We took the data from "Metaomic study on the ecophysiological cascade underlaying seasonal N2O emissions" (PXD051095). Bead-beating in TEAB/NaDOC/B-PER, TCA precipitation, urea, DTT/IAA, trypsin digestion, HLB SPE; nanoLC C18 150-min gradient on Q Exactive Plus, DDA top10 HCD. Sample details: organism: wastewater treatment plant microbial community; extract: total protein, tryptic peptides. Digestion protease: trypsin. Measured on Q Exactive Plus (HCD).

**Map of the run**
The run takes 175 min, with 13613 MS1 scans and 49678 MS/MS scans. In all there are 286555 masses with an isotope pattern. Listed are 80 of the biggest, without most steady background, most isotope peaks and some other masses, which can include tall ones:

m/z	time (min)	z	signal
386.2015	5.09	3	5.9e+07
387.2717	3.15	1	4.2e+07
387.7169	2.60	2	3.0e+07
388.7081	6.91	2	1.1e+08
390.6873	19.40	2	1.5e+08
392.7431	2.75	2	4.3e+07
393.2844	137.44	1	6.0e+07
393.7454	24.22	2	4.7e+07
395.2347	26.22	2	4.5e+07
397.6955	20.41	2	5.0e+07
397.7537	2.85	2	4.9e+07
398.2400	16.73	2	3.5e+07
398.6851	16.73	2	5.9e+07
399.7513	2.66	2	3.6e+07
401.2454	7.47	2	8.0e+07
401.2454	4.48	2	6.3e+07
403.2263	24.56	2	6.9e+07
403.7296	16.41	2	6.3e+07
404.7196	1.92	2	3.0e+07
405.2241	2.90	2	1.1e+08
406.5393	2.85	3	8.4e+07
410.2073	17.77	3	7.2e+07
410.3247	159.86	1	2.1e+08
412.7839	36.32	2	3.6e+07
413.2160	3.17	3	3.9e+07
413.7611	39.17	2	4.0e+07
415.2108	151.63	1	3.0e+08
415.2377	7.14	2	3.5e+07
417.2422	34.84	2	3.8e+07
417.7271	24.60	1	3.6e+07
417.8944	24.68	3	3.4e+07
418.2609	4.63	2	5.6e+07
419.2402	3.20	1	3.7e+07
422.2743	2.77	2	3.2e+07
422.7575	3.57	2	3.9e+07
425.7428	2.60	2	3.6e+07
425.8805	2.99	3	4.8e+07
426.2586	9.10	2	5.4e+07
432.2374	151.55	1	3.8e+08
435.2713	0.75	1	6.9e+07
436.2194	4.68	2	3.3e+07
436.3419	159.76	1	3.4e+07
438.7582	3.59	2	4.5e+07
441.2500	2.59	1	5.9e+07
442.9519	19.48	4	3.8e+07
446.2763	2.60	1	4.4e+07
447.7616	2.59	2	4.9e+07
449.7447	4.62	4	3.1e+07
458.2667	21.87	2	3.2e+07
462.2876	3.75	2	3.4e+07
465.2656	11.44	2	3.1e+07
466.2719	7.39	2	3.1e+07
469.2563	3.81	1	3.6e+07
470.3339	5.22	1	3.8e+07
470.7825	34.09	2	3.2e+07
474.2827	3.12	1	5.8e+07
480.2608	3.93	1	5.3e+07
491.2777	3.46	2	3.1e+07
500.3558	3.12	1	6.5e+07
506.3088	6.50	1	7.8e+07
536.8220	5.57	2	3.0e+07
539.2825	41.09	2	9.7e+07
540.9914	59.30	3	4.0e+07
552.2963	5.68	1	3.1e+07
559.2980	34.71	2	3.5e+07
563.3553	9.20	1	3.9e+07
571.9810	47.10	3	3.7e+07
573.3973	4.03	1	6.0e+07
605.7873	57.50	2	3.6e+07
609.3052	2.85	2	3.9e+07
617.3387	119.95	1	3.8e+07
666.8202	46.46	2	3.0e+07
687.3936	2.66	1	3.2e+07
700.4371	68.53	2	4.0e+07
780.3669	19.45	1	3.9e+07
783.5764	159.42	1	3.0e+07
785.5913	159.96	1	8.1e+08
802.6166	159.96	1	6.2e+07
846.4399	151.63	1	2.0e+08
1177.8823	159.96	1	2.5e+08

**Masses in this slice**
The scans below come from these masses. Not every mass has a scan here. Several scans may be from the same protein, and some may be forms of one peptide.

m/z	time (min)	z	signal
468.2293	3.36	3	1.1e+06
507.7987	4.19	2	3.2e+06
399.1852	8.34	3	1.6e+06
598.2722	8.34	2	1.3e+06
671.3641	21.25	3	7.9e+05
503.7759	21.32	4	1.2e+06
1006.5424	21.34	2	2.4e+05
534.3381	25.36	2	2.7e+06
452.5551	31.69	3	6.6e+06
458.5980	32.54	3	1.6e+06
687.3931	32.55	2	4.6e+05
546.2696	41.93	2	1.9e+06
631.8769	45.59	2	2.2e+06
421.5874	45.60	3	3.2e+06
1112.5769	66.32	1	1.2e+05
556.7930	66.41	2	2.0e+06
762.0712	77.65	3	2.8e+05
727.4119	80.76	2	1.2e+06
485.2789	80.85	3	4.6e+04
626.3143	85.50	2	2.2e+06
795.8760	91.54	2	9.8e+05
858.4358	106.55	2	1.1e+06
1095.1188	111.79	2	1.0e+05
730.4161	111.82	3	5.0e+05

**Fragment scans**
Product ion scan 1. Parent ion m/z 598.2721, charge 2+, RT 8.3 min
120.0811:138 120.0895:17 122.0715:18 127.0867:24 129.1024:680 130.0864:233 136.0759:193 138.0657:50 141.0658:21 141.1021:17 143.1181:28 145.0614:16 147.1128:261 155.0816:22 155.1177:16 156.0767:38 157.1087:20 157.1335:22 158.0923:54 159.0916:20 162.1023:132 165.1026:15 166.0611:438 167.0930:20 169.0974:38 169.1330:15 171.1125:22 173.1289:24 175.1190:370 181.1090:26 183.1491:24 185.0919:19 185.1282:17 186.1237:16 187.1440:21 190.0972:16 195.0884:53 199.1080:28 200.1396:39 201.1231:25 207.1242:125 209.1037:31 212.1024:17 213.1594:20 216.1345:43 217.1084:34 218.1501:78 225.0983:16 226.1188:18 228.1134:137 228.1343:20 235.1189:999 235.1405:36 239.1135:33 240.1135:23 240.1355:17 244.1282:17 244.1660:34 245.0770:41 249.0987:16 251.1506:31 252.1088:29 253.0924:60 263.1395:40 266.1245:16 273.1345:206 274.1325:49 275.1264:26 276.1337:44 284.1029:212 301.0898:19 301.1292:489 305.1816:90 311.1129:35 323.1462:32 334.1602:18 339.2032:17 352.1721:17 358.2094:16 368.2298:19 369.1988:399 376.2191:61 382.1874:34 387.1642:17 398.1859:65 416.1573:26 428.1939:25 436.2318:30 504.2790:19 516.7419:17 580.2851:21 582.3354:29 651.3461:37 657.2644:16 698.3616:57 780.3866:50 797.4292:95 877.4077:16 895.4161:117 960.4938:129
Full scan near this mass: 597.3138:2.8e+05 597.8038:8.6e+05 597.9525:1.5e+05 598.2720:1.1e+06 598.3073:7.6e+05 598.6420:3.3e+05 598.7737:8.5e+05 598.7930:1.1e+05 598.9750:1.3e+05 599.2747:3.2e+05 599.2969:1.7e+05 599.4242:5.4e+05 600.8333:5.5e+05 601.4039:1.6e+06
Explained peaks:
147.1128 → y1
218.1501 → y2
305.1816 → y3
376.2191 → y4
504.2790 → y5
651.3461 → y6
780.3866 → y7
895.4161 → y8
516.7419 → y9++
301.1292 → b2
416.1573 → b3
129.1024 → y1-H2O
130.0864 → y1-NH3
200.1396 → y2-H2O
201.1231 → y2-NH3
358.2094 → y4-H2O
244.1282 → y5-NH3++
382.1874 → y7-NH3++
877.4077 → y8-H2O
273.1345 → a2
120.0811 → immonium F
136.0759 → immonium Y
Putative peptide: YHDEFQASAK - 0.99

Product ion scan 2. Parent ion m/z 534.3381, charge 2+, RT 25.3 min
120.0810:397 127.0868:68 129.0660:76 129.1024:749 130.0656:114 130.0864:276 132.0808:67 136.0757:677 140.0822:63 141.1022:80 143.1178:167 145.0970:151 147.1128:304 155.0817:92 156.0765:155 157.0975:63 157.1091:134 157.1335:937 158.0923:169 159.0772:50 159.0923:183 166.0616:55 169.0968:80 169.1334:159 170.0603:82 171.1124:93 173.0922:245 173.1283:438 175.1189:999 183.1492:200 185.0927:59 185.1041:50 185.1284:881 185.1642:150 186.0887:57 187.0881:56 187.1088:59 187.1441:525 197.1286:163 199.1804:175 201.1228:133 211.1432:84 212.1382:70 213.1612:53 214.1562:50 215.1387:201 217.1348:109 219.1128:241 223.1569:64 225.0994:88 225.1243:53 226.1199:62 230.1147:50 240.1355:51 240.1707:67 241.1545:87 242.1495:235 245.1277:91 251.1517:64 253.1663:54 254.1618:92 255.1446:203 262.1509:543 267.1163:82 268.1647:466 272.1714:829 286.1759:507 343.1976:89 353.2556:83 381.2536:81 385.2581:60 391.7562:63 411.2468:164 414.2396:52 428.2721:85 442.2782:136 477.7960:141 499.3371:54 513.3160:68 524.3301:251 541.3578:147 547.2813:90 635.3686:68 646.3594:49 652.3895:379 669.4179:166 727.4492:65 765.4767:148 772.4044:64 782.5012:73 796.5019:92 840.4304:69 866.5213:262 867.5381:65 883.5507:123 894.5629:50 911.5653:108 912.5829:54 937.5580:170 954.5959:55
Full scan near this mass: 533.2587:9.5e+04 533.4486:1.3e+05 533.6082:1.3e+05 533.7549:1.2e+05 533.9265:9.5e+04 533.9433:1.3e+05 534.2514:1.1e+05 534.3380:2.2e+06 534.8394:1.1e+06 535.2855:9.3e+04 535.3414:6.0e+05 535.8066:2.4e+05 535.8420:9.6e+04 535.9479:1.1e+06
Explained peaks:
175.1189 → y1
272.1714 → y2
428.2721 → y3
541.3578 → y4
669.4179 → y5
782.5012 → y6
391.7562 → y6++
883.5507 → y7
442.2782 → y7++
954.5959 → y8
477.7960 → y8++
185.1284 → b2
286.1759 → b3
796.5019 → b7
157.1091 → y1-H2O
158.0923 → y1-NH3
254.1618 → y2-H2O
255.1446 → y2-NH3
411.2468 → y3-NH3
524.3301 → y4-NH3
652.3895 → y5-NH3
765.4767 → y6-NH3
866.5213 → y7-NH3
937.5580 → y8-NH3
268.1647 → b3-H2O
381.2536 → b4-H2O
157.1335 → a2
145.0970 → AT-CO internal
155.0817 → AT-H2O internal
173.0922 → AT internal
187.1441 → TL-CO internal
197.1286 → TL-H2O internal
214.1562 → LQ-CO internal
215.1387 → TL internal
242.1495 → LQ internal
343.1976 → TLQ internal
Putative peptide: IATLQIRPR - 0.99

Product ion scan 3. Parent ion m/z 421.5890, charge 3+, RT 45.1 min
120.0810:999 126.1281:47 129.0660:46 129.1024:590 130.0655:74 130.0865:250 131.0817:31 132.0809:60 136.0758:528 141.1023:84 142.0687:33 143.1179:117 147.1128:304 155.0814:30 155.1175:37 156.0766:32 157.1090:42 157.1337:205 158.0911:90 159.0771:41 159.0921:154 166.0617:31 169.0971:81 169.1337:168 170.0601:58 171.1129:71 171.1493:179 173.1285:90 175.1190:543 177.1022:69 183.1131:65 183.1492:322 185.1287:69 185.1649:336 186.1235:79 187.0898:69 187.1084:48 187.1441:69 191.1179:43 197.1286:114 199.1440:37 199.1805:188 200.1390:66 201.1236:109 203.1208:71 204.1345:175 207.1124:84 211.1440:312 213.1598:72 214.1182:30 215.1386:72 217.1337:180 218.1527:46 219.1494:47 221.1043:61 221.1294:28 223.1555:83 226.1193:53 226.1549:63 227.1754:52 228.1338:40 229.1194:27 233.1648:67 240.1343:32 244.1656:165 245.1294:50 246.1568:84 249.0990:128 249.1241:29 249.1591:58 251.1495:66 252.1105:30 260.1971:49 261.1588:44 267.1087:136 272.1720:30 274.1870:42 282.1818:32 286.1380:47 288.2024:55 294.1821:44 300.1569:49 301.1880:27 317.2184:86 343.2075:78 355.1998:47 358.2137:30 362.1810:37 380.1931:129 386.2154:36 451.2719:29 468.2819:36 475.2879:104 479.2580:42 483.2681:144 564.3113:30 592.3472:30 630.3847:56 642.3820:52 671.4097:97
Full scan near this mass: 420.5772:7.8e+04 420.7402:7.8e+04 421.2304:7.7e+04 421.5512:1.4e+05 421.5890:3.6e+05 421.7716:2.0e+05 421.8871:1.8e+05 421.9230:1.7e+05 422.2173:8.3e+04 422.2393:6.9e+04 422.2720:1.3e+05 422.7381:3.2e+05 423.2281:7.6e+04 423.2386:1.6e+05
Explained peaks:
147.1128 → y1
204.1345 → y2
317.2184 → y3
475.2879 → y5
671.4097 → y7
213.1598 → b2
479.2580 → b4
240.1343 → b4++
592.3472 → b5
129.1024 → y1-H2O
130.0865 → y1-NH3
186.1235 → y2-H2O
187.1084 → y2-NH3
185.1649 → a2
Putative peptide: VLEHIPVSALGK - 0.90

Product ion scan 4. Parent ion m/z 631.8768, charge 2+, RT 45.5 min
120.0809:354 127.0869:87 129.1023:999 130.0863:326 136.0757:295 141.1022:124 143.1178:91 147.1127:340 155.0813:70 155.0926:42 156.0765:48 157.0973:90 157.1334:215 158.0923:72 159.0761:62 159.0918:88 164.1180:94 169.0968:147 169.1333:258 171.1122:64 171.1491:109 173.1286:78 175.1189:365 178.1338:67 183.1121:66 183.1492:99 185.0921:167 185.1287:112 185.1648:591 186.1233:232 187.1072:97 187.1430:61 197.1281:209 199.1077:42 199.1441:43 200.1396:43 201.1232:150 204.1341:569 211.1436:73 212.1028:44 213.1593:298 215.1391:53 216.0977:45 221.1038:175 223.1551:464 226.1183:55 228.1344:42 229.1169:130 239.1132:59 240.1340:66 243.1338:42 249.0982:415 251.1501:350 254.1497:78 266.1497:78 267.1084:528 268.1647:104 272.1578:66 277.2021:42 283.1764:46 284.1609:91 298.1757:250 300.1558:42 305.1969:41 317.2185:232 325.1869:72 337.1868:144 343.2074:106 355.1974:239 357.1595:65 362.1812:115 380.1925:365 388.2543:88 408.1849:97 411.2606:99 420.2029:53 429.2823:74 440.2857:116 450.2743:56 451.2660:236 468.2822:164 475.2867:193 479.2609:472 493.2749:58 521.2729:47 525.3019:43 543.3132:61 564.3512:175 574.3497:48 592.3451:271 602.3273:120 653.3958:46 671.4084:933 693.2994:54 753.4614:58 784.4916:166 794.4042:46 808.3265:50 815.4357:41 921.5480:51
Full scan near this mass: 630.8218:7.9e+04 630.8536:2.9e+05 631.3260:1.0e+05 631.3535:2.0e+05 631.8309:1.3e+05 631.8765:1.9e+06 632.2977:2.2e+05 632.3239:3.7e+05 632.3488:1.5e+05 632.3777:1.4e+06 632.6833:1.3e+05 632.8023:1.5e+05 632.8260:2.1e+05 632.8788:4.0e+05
The same neutral mass as scan 3, at another charge and at about the same time. The peaks in common include scan 3's b2, b4, b5, y1, y2, y3, y5 and y7.
Explained peaks:
147.1127 → y1
204.1341 → y2
317.2185 → y3
388.2543 → y4
475.2867 → y5
574.3497 → y6
671.4084 → y7
784.4916 → y8
921.5480 → y9
213.1593 → b2
479.2609 → b4
592.3451 → b5
129.1023 → y1-H2O
130.0863 → y1-NH3
186.1233 → y2-H2O
187.1072 → y2-NH3
653.3958 → y7-H2O
185.1648 → a2
451.2660 → a4
564.3512 → a5
254.1497 → SAL-H2O internal
266.1497 → PVS-H2O internal
272.1578 → SAL internal
284.1609 → PVS internal
355.1974 → PVSA internal
362.1812 → LEH-H2O internal
380.1925 → LEH internal
468.2822 → PVSAL internal
493.2749 → LEHI internal
525.3019 → PVSALG internal
Putative peptide: VLEHIPVSALGK - 0.95

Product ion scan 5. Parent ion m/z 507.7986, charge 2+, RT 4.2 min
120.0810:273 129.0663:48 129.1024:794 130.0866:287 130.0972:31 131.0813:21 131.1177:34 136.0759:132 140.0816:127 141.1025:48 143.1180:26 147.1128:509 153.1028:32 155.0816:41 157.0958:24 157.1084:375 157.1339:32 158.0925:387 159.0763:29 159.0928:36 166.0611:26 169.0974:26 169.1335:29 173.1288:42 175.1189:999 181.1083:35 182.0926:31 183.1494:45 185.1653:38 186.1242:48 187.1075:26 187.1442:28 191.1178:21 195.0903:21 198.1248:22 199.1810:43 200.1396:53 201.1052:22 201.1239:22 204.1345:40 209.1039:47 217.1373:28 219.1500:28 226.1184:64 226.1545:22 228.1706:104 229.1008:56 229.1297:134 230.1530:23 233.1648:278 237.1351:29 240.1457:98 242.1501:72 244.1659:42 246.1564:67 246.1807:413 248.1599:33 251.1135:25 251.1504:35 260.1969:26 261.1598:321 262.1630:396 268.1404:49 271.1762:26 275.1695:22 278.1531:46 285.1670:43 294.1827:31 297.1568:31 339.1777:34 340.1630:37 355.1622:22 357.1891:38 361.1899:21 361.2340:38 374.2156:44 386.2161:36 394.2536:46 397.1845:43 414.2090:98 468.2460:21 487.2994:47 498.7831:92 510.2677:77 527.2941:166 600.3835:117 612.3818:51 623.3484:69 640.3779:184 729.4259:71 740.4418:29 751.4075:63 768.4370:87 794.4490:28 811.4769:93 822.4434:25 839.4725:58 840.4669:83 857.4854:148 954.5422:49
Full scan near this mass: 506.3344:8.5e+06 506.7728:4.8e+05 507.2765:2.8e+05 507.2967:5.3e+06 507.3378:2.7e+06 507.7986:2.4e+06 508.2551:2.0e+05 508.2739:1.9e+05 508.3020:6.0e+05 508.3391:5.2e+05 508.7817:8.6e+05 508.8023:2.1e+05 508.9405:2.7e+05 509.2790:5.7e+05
Explained peaks:
175.1189 → y1
246.1564 → y2
374.2156 → y3
487.2994 → y4
600.3835 → y5
729.4259 → y6
857.4854 → y7
285.1670 → b2
414.2090 → b3
527.2941 → b4
640.3779 → b5
768.4370 → b6
839.4725 → b7
157.1084 → y1-H2O
158.0925 → y1-NH3
229.1297 → y2-NH3
357.1891 → y3-NH3
268.1404 → b2-NH3
397.1845 → b3-NH3
510.2677 → b4-NH3
623.3484 → b5-NH3
751.4075 → b6-NH3
822.4434 → b7-NH3
386.2161 → a3
612.3818 → a5
740.4418 → a6
811.4769 → a7
498.7831 → precursor-NH3++
Putative peptide: RQELLQAR picked at isotope +1 - 0.99

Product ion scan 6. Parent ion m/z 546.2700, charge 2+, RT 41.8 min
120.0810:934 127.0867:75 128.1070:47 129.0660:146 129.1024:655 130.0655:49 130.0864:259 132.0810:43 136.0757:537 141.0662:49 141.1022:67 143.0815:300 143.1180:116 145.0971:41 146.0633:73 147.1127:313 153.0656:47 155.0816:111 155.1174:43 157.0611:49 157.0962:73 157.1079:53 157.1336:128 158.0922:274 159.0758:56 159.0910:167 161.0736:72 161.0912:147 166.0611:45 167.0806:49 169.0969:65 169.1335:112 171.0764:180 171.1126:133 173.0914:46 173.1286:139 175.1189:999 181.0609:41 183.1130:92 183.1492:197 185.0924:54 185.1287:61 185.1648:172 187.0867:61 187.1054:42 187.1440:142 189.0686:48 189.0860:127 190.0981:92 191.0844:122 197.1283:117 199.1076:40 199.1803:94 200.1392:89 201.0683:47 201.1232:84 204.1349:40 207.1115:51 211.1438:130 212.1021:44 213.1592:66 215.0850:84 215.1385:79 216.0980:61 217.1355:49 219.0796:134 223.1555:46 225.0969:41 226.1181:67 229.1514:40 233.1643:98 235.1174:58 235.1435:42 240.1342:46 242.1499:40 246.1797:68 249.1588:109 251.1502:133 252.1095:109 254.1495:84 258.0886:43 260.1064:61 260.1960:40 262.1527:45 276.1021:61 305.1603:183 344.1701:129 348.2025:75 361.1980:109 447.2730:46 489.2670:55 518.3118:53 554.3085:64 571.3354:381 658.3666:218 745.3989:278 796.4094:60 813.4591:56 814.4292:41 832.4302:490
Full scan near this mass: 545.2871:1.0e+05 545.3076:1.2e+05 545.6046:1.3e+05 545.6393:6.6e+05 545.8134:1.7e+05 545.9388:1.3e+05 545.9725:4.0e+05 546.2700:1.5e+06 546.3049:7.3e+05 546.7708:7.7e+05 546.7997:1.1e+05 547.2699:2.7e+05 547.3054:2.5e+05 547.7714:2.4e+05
Explained peaks:
175.1189 → y1
361.1980 → y2
571.3354 → y4
658.3666 → y5
745.3989 → y6
832.4302 → y7
129.0660 → b2
260.1064 → b3
157.1079 → y1-H2O
158.0922 → y1-NH3
344.1701 → y2-NH3
554.3085 → y4-NH3
258.0886 → GMS-H2O internal
276.1021 → GMS internal
159.0910 → immonium W
Putative peptide: AGMSSSPIWR - 0.98

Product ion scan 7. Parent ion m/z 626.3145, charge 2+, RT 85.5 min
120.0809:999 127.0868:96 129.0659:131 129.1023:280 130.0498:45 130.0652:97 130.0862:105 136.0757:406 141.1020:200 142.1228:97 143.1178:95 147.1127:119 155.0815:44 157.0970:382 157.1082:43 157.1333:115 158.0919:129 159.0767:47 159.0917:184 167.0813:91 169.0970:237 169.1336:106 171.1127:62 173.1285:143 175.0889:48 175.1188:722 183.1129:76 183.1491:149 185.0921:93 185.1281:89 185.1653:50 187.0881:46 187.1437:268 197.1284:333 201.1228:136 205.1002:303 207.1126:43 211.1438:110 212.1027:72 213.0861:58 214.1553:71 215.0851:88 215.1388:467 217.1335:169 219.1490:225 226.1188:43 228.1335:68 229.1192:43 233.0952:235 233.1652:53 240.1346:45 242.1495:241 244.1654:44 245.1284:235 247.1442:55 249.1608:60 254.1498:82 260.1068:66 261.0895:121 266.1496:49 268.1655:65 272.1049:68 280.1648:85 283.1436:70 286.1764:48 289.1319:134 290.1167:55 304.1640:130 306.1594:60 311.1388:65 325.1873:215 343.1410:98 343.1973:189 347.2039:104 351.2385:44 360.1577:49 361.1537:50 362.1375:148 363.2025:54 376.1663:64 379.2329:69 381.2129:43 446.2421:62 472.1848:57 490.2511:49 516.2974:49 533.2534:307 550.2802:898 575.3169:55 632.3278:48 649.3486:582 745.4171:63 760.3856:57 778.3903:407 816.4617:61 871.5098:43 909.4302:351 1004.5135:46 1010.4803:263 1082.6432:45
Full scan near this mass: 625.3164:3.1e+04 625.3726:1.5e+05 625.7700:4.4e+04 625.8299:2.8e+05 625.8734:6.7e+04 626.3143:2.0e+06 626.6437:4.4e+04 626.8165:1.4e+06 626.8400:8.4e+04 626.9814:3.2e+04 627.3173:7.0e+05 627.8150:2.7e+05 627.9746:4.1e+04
Explained peaks:
175.1188 → y1
306.1594 → y2
550.2802 → y4
649.3486 → y5
778.3903 → y6
909.4302 → y7
1010.4803 → y8
129.0659 → b2
242.1495 → b3
343.1973 → b4
157.1082 → y1-H2O
158.0919 → y1-NH3
289.1319 → y2-NH3
533.2534 → y4-NH3
632.3278 → y5-NH3
760.3856 → y6-H2O
325.1873 → b4-H2O
214.1553 → a3
268.1655 → AIT-H2O internal
286.1764 → AIT internal
360.1577 → MEV internal
362.1375 → TME internal
376.1663 → PFM internal
120.0809 → immonium F
Putative peptide: GAITMEVPFMR - 0.99

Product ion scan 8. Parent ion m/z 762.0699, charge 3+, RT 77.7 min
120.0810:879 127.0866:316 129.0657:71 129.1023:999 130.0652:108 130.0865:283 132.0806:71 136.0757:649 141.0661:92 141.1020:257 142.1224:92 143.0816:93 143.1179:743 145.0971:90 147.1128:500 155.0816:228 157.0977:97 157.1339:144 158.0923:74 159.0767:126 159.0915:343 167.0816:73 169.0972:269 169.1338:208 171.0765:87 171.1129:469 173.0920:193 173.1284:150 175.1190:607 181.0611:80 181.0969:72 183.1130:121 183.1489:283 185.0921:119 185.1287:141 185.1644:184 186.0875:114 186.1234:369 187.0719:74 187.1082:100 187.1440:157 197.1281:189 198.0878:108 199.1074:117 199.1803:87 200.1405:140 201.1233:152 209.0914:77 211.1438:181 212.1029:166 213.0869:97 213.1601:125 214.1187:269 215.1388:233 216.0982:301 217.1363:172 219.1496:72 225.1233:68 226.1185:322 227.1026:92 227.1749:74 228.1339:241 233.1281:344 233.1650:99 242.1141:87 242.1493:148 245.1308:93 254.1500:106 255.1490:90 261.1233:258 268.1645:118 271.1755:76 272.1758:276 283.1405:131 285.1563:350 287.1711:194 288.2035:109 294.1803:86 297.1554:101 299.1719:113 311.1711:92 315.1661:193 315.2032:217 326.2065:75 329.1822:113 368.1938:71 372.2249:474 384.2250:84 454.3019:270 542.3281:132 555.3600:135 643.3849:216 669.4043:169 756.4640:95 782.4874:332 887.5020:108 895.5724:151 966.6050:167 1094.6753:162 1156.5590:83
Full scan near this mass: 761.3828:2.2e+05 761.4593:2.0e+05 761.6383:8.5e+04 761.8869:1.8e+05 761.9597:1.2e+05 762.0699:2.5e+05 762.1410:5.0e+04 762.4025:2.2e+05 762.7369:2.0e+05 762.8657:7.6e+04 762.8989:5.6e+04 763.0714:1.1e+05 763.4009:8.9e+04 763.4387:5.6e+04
Explained peaks:
147.1128 → y1
315.2032 → y3
372.2249 → y4
542.3281 → y6
643.3849 → y7
756.4640 → y8
887.5020 → y9
171.1129 → b2
285.1563 → b3
384.2250 → b4
1156.5590 → b11
129.1023 → y1-H2O
130.0865 → y1-NH3
200.1405 → y2-H2O
201.1233 → y2-NH3
143.1179 → a2
Putative peptide: AVNVNTANKDELQMLTGIGPAK - 0.99

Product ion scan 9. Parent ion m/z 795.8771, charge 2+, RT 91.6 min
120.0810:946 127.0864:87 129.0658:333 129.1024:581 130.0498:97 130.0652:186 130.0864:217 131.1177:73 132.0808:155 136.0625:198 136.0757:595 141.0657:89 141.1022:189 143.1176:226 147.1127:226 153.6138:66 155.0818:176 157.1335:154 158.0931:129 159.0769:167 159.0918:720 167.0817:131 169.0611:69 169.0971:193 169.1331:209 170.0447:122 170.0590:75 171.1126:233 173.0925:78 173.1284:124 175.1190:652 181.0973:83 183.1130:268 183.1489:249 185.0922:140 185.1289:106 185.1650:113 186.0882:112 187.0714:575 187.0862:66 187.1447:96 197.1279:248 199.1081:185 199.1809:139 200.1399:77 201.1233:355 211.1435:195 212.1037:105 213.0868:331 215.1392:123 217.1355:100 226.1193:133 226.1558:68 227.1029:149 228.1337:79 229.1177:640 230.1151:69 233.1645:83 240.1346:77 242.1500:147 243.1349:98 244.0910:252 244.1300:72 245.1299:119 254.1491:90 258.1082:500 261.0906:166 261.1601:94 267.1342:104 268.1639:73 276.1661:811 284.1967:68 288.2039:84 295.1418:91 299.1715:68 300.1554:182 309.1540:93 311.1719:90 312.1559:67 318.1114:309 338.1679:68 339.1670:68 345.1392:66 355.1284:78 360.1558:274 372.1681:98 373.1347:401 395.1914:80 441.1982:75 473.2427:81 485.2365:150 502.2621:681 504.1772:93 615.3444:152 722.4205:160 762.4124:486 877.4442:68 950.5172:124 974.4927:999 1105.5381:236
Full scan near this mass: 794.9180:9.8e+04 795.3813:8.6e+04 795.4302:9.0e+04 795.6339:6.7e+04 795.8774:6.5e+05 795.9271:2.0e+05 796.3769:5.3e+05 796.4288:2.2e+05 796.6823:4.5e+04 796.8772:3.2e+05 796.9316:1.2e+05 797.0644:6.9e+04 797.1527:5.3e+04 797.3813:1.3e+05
Explained peaks:
175.1190 → y1
276.1661 → y2
502.2621 → y4
615.3444 → y5
762.4124 → y6
877.4442 → y7
974.4927 → y8
1105.5381 → y9
229.1177 → b2
300.1554 → b3
158.0931 → y1-NH3
485.2365 → y4-NH3
339.1670 → b4-H2O
201.1233 → a2
244.0910 → DAG internal
258.1082 → AGE internal
318.1114 → GEM internal
360.1558 → PDF internal
373.1347 → DAGE internal
473.2427 → PDFL internal
120.0810 → immonium F
Putative peptide: IDAGEMPDFLPETR - 0.99

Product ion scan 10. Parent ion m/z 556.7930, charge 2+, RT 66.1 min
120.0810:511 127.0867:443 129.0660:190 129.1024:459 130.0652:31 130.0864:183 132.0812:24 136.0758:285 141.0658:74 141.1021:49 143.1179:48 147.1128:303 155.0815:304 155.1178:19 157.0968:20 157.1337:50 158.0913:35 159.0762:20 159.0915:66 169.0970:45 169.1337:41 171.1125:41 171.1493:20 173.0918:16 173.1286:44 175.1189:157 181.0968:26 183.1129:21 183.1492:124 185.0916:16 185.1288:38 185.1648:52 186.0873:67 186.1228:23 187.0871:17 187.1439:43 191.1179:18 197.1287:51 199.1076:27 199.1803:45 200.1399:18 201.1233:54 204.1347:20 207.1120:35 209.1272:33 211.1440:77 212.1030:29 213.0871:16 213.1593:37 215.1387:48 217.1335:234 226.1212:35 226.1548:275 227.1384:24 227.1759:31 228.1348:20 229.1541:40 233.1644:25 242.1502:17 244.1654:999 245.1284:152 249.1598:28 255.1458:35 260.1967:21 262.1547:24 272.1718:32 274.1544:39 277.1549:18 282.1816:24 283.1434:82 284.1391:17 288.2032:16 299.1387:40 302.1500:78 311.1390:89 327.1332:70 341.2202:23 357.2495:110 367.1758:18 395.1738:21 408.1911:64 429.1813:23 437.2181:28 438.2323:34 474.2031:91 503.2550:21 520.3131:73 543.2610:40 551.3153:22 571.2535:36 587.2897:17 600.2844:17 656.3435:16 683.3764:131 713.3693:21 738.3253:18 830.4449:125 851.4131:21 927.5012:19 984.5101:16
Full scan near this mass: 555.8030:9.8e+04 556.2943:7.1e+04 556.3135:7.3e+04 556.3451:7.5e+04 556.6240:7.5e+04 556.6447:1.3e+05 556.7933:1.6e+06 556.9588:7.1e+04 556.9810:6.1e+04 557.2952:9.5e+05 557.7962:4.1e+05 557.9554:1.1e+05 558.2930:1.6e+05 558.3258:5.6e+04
Explained peaks:
147.1128 → y1
244.1654 → y2
357.2495 → y3
520.3131 → y4
683.3764 → y5
830.4449 → y6
927.5012 → y7
984.5101 → y8
129.0660 → b2
186.0873 → b3
283.1434 → b4
129.1024 → y1-H2O
130.0864 → y1-NH3
226.1548 → y2-H2O
227.1384 → y2-NH3
738.3253 → b7-H2O
851.4131 → b8-H2O
158.0913 → a3
255.1458 → a4
127.0867 → GP-CO internal
155.0815 → GP internal
183.1492 → LP-CO internal
211.1440 → LP internal
217.1335 → PF-CO internal
245.1284 → PF internal
249.1598 → YL-CO internal
277.1549 → YL internal
299.1387 → YY-CO internal
302.1500 → GPF internal
311.1390 → FY internal
327.1332 → YY internal
408.1911 → PFY internal
474.2031 → FYY internal
571.2535 → PFYY internal
587.2897 → FYYL internal
120.0810 → immonium F
136.0758 → immonium Y
Putative peptide: GAGPFYYLPK - 0.99

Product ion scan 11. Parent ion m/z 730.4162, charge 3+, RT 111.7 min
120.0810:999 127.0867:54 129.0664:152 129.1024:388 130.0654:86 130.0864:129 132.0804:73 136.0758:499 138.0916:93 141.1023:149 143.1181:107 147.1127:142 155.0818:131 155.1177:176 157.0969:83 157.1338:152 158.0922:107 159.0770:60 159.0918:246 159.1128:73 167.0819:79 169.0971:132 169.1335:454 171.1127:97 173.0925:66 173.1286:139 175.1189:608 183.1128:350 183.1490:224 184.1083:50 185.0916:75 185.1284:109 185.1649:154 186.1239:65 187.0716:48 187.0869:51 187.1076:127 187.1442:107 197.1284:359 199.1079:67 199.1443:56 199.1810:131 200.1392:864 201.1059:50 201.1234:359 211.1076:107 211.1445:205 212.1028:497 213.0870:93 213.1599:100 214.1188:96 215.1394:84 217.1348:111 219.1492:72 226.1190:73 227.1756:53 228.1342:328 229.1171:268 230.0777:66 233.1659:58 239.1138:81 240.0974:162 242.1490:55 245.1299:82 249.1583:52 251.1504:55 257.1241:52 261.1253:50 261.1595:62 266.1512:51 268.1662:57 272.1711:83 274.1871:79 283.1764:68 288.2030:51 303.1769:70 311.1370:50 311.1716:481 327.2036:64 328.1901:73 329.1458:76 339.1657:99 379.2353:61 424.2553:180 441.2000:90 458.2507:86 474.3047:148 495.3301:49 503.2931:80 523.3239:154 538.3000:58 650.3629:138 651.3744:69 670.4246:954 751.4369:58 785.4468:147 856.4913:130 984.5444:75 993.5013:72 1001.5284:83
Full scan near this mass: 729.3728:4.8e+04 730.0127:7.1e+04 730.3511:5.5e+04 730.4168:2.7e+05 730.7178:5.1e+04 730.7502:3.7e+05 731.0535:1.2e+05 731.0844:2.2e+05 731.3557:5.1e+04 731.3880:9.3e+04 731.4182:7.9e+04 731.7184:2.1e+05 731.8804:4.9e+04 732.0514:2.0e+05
Explained peaks:
175.1189 → y1
274.1871 → y2
474.3047 → y4
670.4246 → y6
785.4468 → y7
856.4913 → y8
984.5444 → y9
228.1342 → b2
538.3000 → b5
651.3744 → b6
158.0922 → y1-NH3
327.2036 → y6-NH3++
211.1076 → b2-NH3
200.1392 → a2
311.1716 → PNV internal
424.2553 → LPNV internal
523.3239 → PNVLV internal
Putative peptide: NLPNVLVVEVQQADPVSLVR - 0.98

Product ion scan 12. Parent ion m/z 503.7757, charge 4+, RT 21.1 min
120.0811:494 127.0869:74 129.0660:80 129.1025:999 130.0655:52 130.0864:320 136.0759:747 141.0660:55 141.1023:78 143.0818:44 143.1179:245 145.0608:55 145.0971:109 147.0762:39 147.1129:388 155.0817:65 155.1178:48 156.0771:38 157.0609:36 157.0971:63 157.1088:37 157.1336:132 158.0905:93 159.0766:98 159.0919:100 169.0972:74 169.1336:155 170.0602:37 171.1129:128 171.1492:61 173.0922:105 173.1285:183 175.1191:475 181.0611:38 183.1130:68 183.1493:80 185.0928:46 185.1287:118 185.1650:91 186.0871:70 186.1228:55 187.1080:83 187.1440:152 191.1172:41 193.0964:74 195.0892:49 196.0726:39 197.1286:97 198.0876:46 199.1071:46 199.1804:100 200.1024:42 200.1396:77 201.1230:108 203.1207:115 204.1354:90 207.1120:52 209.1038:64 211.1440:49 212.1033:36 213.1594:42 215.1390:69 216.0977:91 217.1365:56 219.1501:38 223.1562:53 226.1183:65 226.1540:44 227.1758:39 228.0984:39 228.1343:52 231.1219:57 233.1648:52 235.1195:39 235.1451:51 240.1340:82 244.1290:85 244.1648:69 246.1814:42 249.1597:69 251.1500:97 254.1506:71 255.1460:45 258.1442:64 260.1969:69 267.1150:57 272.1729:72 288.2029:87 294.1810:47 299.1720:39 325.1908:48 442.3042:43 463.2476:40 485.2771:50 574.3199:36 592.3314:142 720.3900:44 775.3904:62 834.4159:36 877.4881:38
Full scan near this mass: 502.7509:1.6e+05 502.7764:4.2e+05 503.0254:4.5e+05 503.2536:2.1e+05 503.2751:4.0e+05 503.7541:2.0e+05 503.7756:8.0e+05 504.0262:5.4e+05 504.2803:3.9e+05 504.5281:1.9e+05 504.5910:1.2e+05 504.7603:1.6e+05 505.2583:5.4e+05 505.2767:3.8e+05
Explained peaks:
147.1129 → y1
246.1814 → y2
592.3314 → y6
720.3900 → y8
216.0977 → b2
129.1025 → y1-H2O
130.0864 → y1-NH3
574.3199 → y6-H2O
198.0876 → b2-H2O
Putative peptide: SQKHPVIAVTGSSGAGTSTVK - 0.90

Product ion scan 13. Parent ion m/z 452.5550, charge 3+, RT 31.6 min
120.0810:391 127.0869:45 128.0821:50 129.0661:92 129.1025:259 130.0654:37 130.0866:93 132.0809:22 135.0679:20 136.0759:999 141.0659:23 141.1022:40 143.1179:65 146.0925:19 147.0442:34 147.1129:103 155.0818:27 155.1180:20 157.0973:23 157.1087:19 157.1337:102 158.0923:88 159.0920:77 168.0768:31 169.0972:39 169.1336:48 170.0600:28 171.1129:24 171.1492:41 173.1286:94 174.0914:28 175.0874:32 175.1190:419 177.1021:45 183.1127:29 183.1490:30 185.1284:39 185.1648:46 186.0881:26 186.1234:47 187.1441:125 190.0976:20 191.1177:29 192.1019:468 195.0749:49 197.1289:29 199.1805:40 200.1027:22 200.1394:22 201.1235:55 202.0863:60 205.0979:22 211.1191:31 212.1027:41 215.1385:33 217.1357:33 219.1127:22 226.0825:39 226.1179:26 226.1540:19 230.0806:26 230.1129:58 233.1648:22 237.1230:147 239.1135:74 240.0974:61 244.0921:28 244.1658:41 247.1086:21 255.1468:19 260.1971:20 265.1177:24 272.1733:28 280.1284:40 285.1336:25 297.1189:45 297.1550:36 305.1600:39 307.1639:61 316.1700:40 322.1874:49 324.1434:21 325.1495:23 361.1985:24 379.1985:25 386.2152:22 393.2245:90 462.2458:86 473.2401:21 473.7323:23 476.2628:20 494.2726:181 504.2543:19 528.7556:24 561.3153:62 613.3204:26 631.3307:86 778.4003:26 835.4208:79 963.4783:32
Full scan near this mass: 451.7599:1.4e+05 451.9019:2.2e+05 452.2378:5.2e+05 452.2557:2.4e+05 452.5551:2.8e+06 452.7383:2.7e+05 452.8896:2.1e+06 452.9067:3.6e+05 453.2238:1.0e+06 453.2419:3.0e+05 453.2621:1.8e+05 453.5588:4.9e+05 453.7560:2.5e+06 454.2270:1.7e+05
Explained peaks:
175.1190 → y1
322.1874 → y2
393.2245 → y3
494.2726 → y4
631.3307 → y5
316.1700 → y5++
778.4003 → y6
835.4208 → y7
963.4783 → y8
265.1177 → b2
157.1087 → y1-H2O
158.0923 → y1-NH3
305.1600 → y2-NH3
476.2628 → y4-H2O
613.3204 → y5-H2O
307.1639 → y5-H2O++
473.2401 → y8-H2O++
473.7323 → y8-NH3++
247.1086 → b2-H2O
237.1230 → a2
177.1021 → GF-CO internal
186.0881 → QG internal
191.1177 → AF-CO internal
205.0979 → GF internal
211.1191 → HT-CO internal
212.1027 → TQ-H2O internal
219.1127 → AF internal
230.1129 → TQ internal
239.1135 → HT internal
285.1336 → FH internal
120.0810 → immonium F
136.0759 → immonium Y
Putative peptide: YTQQGFHTAFR - 0.75 / another sequence or form - 0.25

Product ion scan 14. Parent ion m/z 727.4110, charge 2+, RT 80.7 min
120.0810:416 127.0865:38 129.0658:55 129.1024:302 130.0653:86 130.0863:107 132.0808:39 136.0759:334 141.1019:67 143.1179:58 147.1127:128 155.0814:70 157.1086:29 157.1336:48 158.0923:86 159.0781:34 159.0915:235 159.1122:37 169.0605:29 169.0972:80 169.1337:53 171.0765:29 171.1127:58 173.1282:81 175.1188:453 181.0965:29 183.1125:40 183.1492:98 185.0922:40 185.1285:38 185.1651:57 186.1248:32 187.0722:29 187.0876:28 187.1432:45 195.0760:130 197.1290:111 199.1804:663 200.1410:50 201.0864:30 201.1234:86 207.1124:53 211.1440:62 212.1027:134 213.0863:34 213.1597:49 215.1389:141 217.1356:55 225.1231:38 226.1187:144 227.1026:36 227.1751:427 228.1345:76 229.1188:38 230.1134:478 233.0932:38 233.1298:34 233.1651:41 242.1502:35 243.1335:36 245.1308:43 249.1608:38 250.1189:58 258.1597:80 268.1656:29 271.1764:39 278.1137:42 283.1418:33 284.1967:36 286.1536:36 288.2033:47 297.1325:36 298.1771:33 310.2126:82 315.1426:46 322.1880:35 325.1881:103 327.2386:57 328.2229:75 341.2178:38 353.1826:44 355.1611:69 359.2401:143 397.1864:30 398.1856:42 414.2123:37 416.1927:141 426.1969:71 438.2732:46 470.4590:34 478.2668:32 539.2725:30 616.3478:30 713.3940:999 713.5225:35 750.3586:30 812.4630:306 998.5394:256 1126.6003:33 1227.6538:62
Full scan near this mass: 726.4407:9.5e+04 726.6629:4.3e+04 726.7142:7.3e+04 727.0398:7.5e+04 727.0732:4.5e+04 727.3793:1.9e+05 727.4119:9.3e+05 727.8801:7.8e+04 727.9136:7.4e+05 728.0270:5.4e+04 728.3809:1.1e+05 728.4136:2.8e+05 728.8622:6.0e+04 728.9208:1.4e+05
Explained peaks:
175.1188 → y1
288.2033 → y2
359.2401 → y3
713.3940 → y6
812.4630 → y7
998.5394 → y8
1126.6003 → y9
1227.6538 → y10
227.1751 → b2
328.2229 → b3
157.1086 → y1-H2O
158.0923 → y1-NH3
271.1764 → y2-NH3
310.2126 → b3-H2O
438.2732 → b4-H2O
199.1804 → a2
157.1336 → AI-CO internal
169.1337 → VP-CO internal
185.1285 → AI internal
187.1432 → LT-CO internal
197.1290 → VP internal
201.0864 → EA internal
212.1027 → TQ-H2O internal
215.1389 → LT internal
226.1187 → PQ internal
230.1134 → TQ internal
258.1597 → WV-CO internal
286.1536 → WV internal
315.1426 → QW internal
325.1881 → VPQ internal
355.1611 → PQE internal
398.1856 → TQW-H2O internal
414.2123 → QWV internal
416.1927 → TQW internal
426.1969 → PQEA internal
159.0915 → immonium W
Putative peptide: LLTQWVPQEAIR - 0.99

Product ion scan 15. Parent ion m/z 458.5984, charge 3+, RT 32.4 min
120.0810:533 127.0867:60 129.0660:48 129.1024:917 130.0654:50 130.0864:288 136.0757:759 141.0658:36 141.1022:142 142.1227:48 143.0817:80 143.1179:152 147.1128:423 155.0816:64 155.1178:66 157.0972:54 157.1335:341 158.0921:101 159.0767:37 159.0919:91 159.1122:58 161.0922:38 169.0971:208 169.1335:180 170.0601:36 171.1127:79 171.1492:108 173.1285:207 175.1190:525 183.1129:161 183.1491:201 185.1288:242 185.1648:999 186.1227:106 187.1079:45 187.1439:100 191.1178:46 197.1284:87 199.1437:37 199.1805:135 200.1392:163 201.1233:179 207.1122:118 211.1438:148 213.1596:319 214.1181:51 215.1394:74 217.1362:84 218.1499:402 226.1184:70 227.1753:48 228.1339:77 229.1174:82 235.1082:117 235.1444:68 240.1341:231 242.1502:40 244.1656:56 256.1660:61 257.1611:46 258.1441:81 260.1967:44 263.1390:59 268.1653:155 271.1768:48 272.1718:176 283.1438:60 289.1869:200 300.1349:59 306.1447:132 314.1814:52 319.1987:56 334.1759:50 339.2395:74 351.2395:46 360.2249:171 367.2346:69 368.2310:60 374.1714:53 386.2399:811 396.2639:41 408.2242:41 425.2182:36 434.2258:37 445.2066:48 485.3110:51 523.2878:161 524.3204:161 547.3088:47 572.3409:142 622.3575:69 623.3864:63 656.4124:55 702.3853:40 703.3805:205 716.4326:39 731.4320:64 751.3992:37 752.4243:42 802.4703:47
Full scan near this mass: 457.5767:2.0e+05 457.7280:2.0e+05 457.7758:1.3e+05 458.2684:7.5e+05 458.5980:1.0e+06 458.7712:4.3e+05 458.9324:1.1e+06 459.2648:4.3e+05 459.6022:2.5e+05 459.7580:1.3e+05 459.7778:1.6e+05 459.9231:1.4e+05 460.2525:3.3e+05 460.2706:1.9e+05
Explained peaks:
147.1128 → y1
218.1499 → y2
289.1869 → y3
360.2249 → y4
523.2878 → y5
622.3575 → y6
751.3992 → y7
129.0660 → b2
257.1611 → b3
524.3204 → b6
623.3864 → b7
752.4243 → b8
129.1024 → y1-H2O
130.0864 → y1-NH3
200.1392 → y2-H2O
201.1233 → y2-NH3
271.1768 → y3-H2O
240.1341 → b3-NH3
120.0810 → b3-H2O++
169.0971 → b4-NH3++
214.1181 → AAA internal
268.1653 → PLG internal
306.1447 → YAA internal
334.1759 → VYA internal
339.2395 → KPL internal
367.2346 → PLGV internal
396.2639 → GKPL internal
136.0757 → immonium Y
Putative peptide: AGKPLGVEVYAAAK - 0.99

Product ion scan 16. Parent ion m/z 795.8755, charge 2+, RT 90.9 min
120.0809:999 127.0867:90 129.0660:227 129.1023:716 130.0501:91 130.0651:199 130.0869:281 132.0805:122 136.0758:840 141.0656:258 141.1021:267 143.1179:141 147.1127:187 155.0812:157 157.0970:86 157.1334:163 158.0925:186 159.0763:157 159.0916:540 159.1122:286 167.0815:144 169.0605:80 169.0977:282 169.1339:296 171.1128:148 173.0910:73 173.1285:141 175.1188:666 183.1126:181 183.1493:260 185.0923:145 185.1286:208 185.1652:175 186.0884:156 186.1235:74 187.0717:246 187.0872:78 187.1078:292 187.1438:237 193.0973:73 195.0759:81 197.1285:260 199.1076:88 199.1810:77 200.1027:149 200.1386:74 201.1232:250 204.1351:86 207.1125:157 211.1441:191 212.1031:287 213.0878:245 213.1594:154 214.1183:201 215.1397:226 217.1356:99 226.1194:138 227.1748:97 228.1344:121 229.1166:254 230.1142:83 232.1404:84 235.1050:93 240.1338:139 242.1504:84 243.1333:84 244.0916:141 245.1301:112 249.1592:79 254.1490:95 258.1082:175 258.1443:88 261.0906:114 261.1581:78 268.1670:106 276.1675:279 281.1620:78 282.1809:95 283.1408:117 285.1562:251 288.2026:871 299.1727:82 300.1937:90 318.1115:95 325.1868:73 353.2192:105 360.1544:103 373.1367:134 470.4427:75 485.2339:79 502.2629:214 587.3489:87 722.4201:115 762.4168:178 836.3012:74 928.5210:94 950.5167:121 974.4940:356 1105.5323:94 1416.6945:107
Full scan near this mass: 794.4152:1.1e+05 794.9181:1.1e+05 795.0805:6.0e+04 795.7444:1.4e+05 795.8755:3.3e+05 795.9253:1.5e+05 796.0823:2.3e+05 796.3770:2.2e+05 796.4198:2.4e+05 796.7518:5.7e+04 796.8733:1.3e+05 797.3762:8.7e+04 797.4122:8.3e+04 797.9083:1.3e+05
Same precursor as scan 9. Recurring here: that scan's b2, y1, y2, y4, y6, y8 and y9.
Explained peaks:
175.1188 → y1
276.1675 → y2
502.2629 → y4
762.4168 → y6
974.4940 → y8
1105.5323 → y9
229.1166 → b2
158.0925 → y1-NH3
485.2339 → y4-NH3
201.1232 → a2
120.0809 → immonium F
Putative peptide: IDAGEMPDFLPETR - 0.99

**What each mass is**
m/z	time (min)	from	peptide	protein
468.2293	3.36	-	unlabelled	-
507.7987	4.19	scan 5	RQELLQAR picked at isotope +1	Malate synthase (A0A5S4EKE7)
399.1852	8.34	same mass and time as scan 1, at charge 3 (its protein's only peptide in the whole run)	YHDEFQASAK	Cytochrome C554 (A0A0F7KC72) (rests on one peptide)
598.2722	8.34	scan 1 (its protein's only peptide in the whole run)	YHDEFQASAK	Cytochrome C554 (A0A0F7KC72) (rests on one peptide)
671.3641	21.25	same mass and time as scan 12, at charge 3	SQKHPVIAVTGSSGAGTSTVK	Phosphoribulokinase (A0A1I4SW40)
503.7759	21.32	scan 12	SQKHPVIAVTGSSGAGTSTVK	Phosphoribulokinase (A0A1I4SW40)
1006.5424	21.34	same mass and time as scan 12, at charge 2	SQKHPVIAVTGSSGAGTSTVK	Phosphoribulokinase (A0A1I4SW40)
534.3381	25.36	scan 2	IATLQIRPR	Malate synthase (A0A5S4EKE7)
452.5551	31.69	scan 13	YTQQGFHTAFR (uncertain)	-
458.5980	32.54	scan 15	AGKPLGVEVYAAAK	Chemotaxis protein (A0A6A7RS91)
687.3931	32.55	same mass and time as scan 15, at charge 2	AGKPLGVEVYAAAK	Chemotaxis protein (A0A6A7RS91)
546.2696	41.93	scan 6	AGMSSSPIWR	rplD
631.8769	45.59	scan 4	VLEHIPVSALGK	Uncharacterized protein (A0A6A7RTK7)
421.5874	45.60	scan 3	VLEHIPVSALGK	Uncharacterized protein (A0A6A7RTK7)
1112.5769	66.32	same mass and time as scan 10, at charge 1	GAGPFYYLPK	Malate synthase (A0A5S4EKE7)
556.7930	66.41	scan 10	GAGPFYYLPK	Malate synthase (A0A5S4EKE7)
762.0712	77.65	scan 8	AVNVNTANKDELQMLTGIGPAK	comEA
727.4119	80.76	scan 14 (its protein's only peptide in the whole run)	LLTQWVPQEAIR	Dehydratase (A0A6A7RVQ5) (rests on one peptide)
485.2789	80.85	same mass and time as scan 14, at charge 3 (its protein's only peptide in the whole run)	LLTQWVPQEAIR	Dehydratase (A0A6A7RVQ5) (rests on one peptide)
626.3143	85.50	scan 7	GAITMEVPFMR	Malate synthase (A0A5S4EKE7)
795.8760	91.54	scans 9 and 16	IDAGEMPDFLPETR	Malate synthase (A0A5S4EKE7)
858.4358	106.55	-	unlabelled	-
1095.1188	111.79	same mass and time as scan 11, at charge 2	NLPNVLVVEVQQADPVSLVR	rplD
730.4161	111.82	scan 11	NLPNVLVVEVQQADPVSLVR	rplD

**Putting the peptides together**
- Scans 2, 5, 7, 9, 10 and 16: 5 peptides of Malate synthase (ACCUM_0476, A0A5S4EKE7, Candidatus Accumulibacter). These scans cover residues 42-49, 56-69, 158-166, 204-213 and 297-307 of its 532 residues.
- Scans 6 and 11: 2 peptides of Large ribosomal subunit protein uL4 (rplD, A0A6A7RXQ5, Candidatus Accumulibacter). These scans cover residues 74-83 and 168-187 of its 206 residues.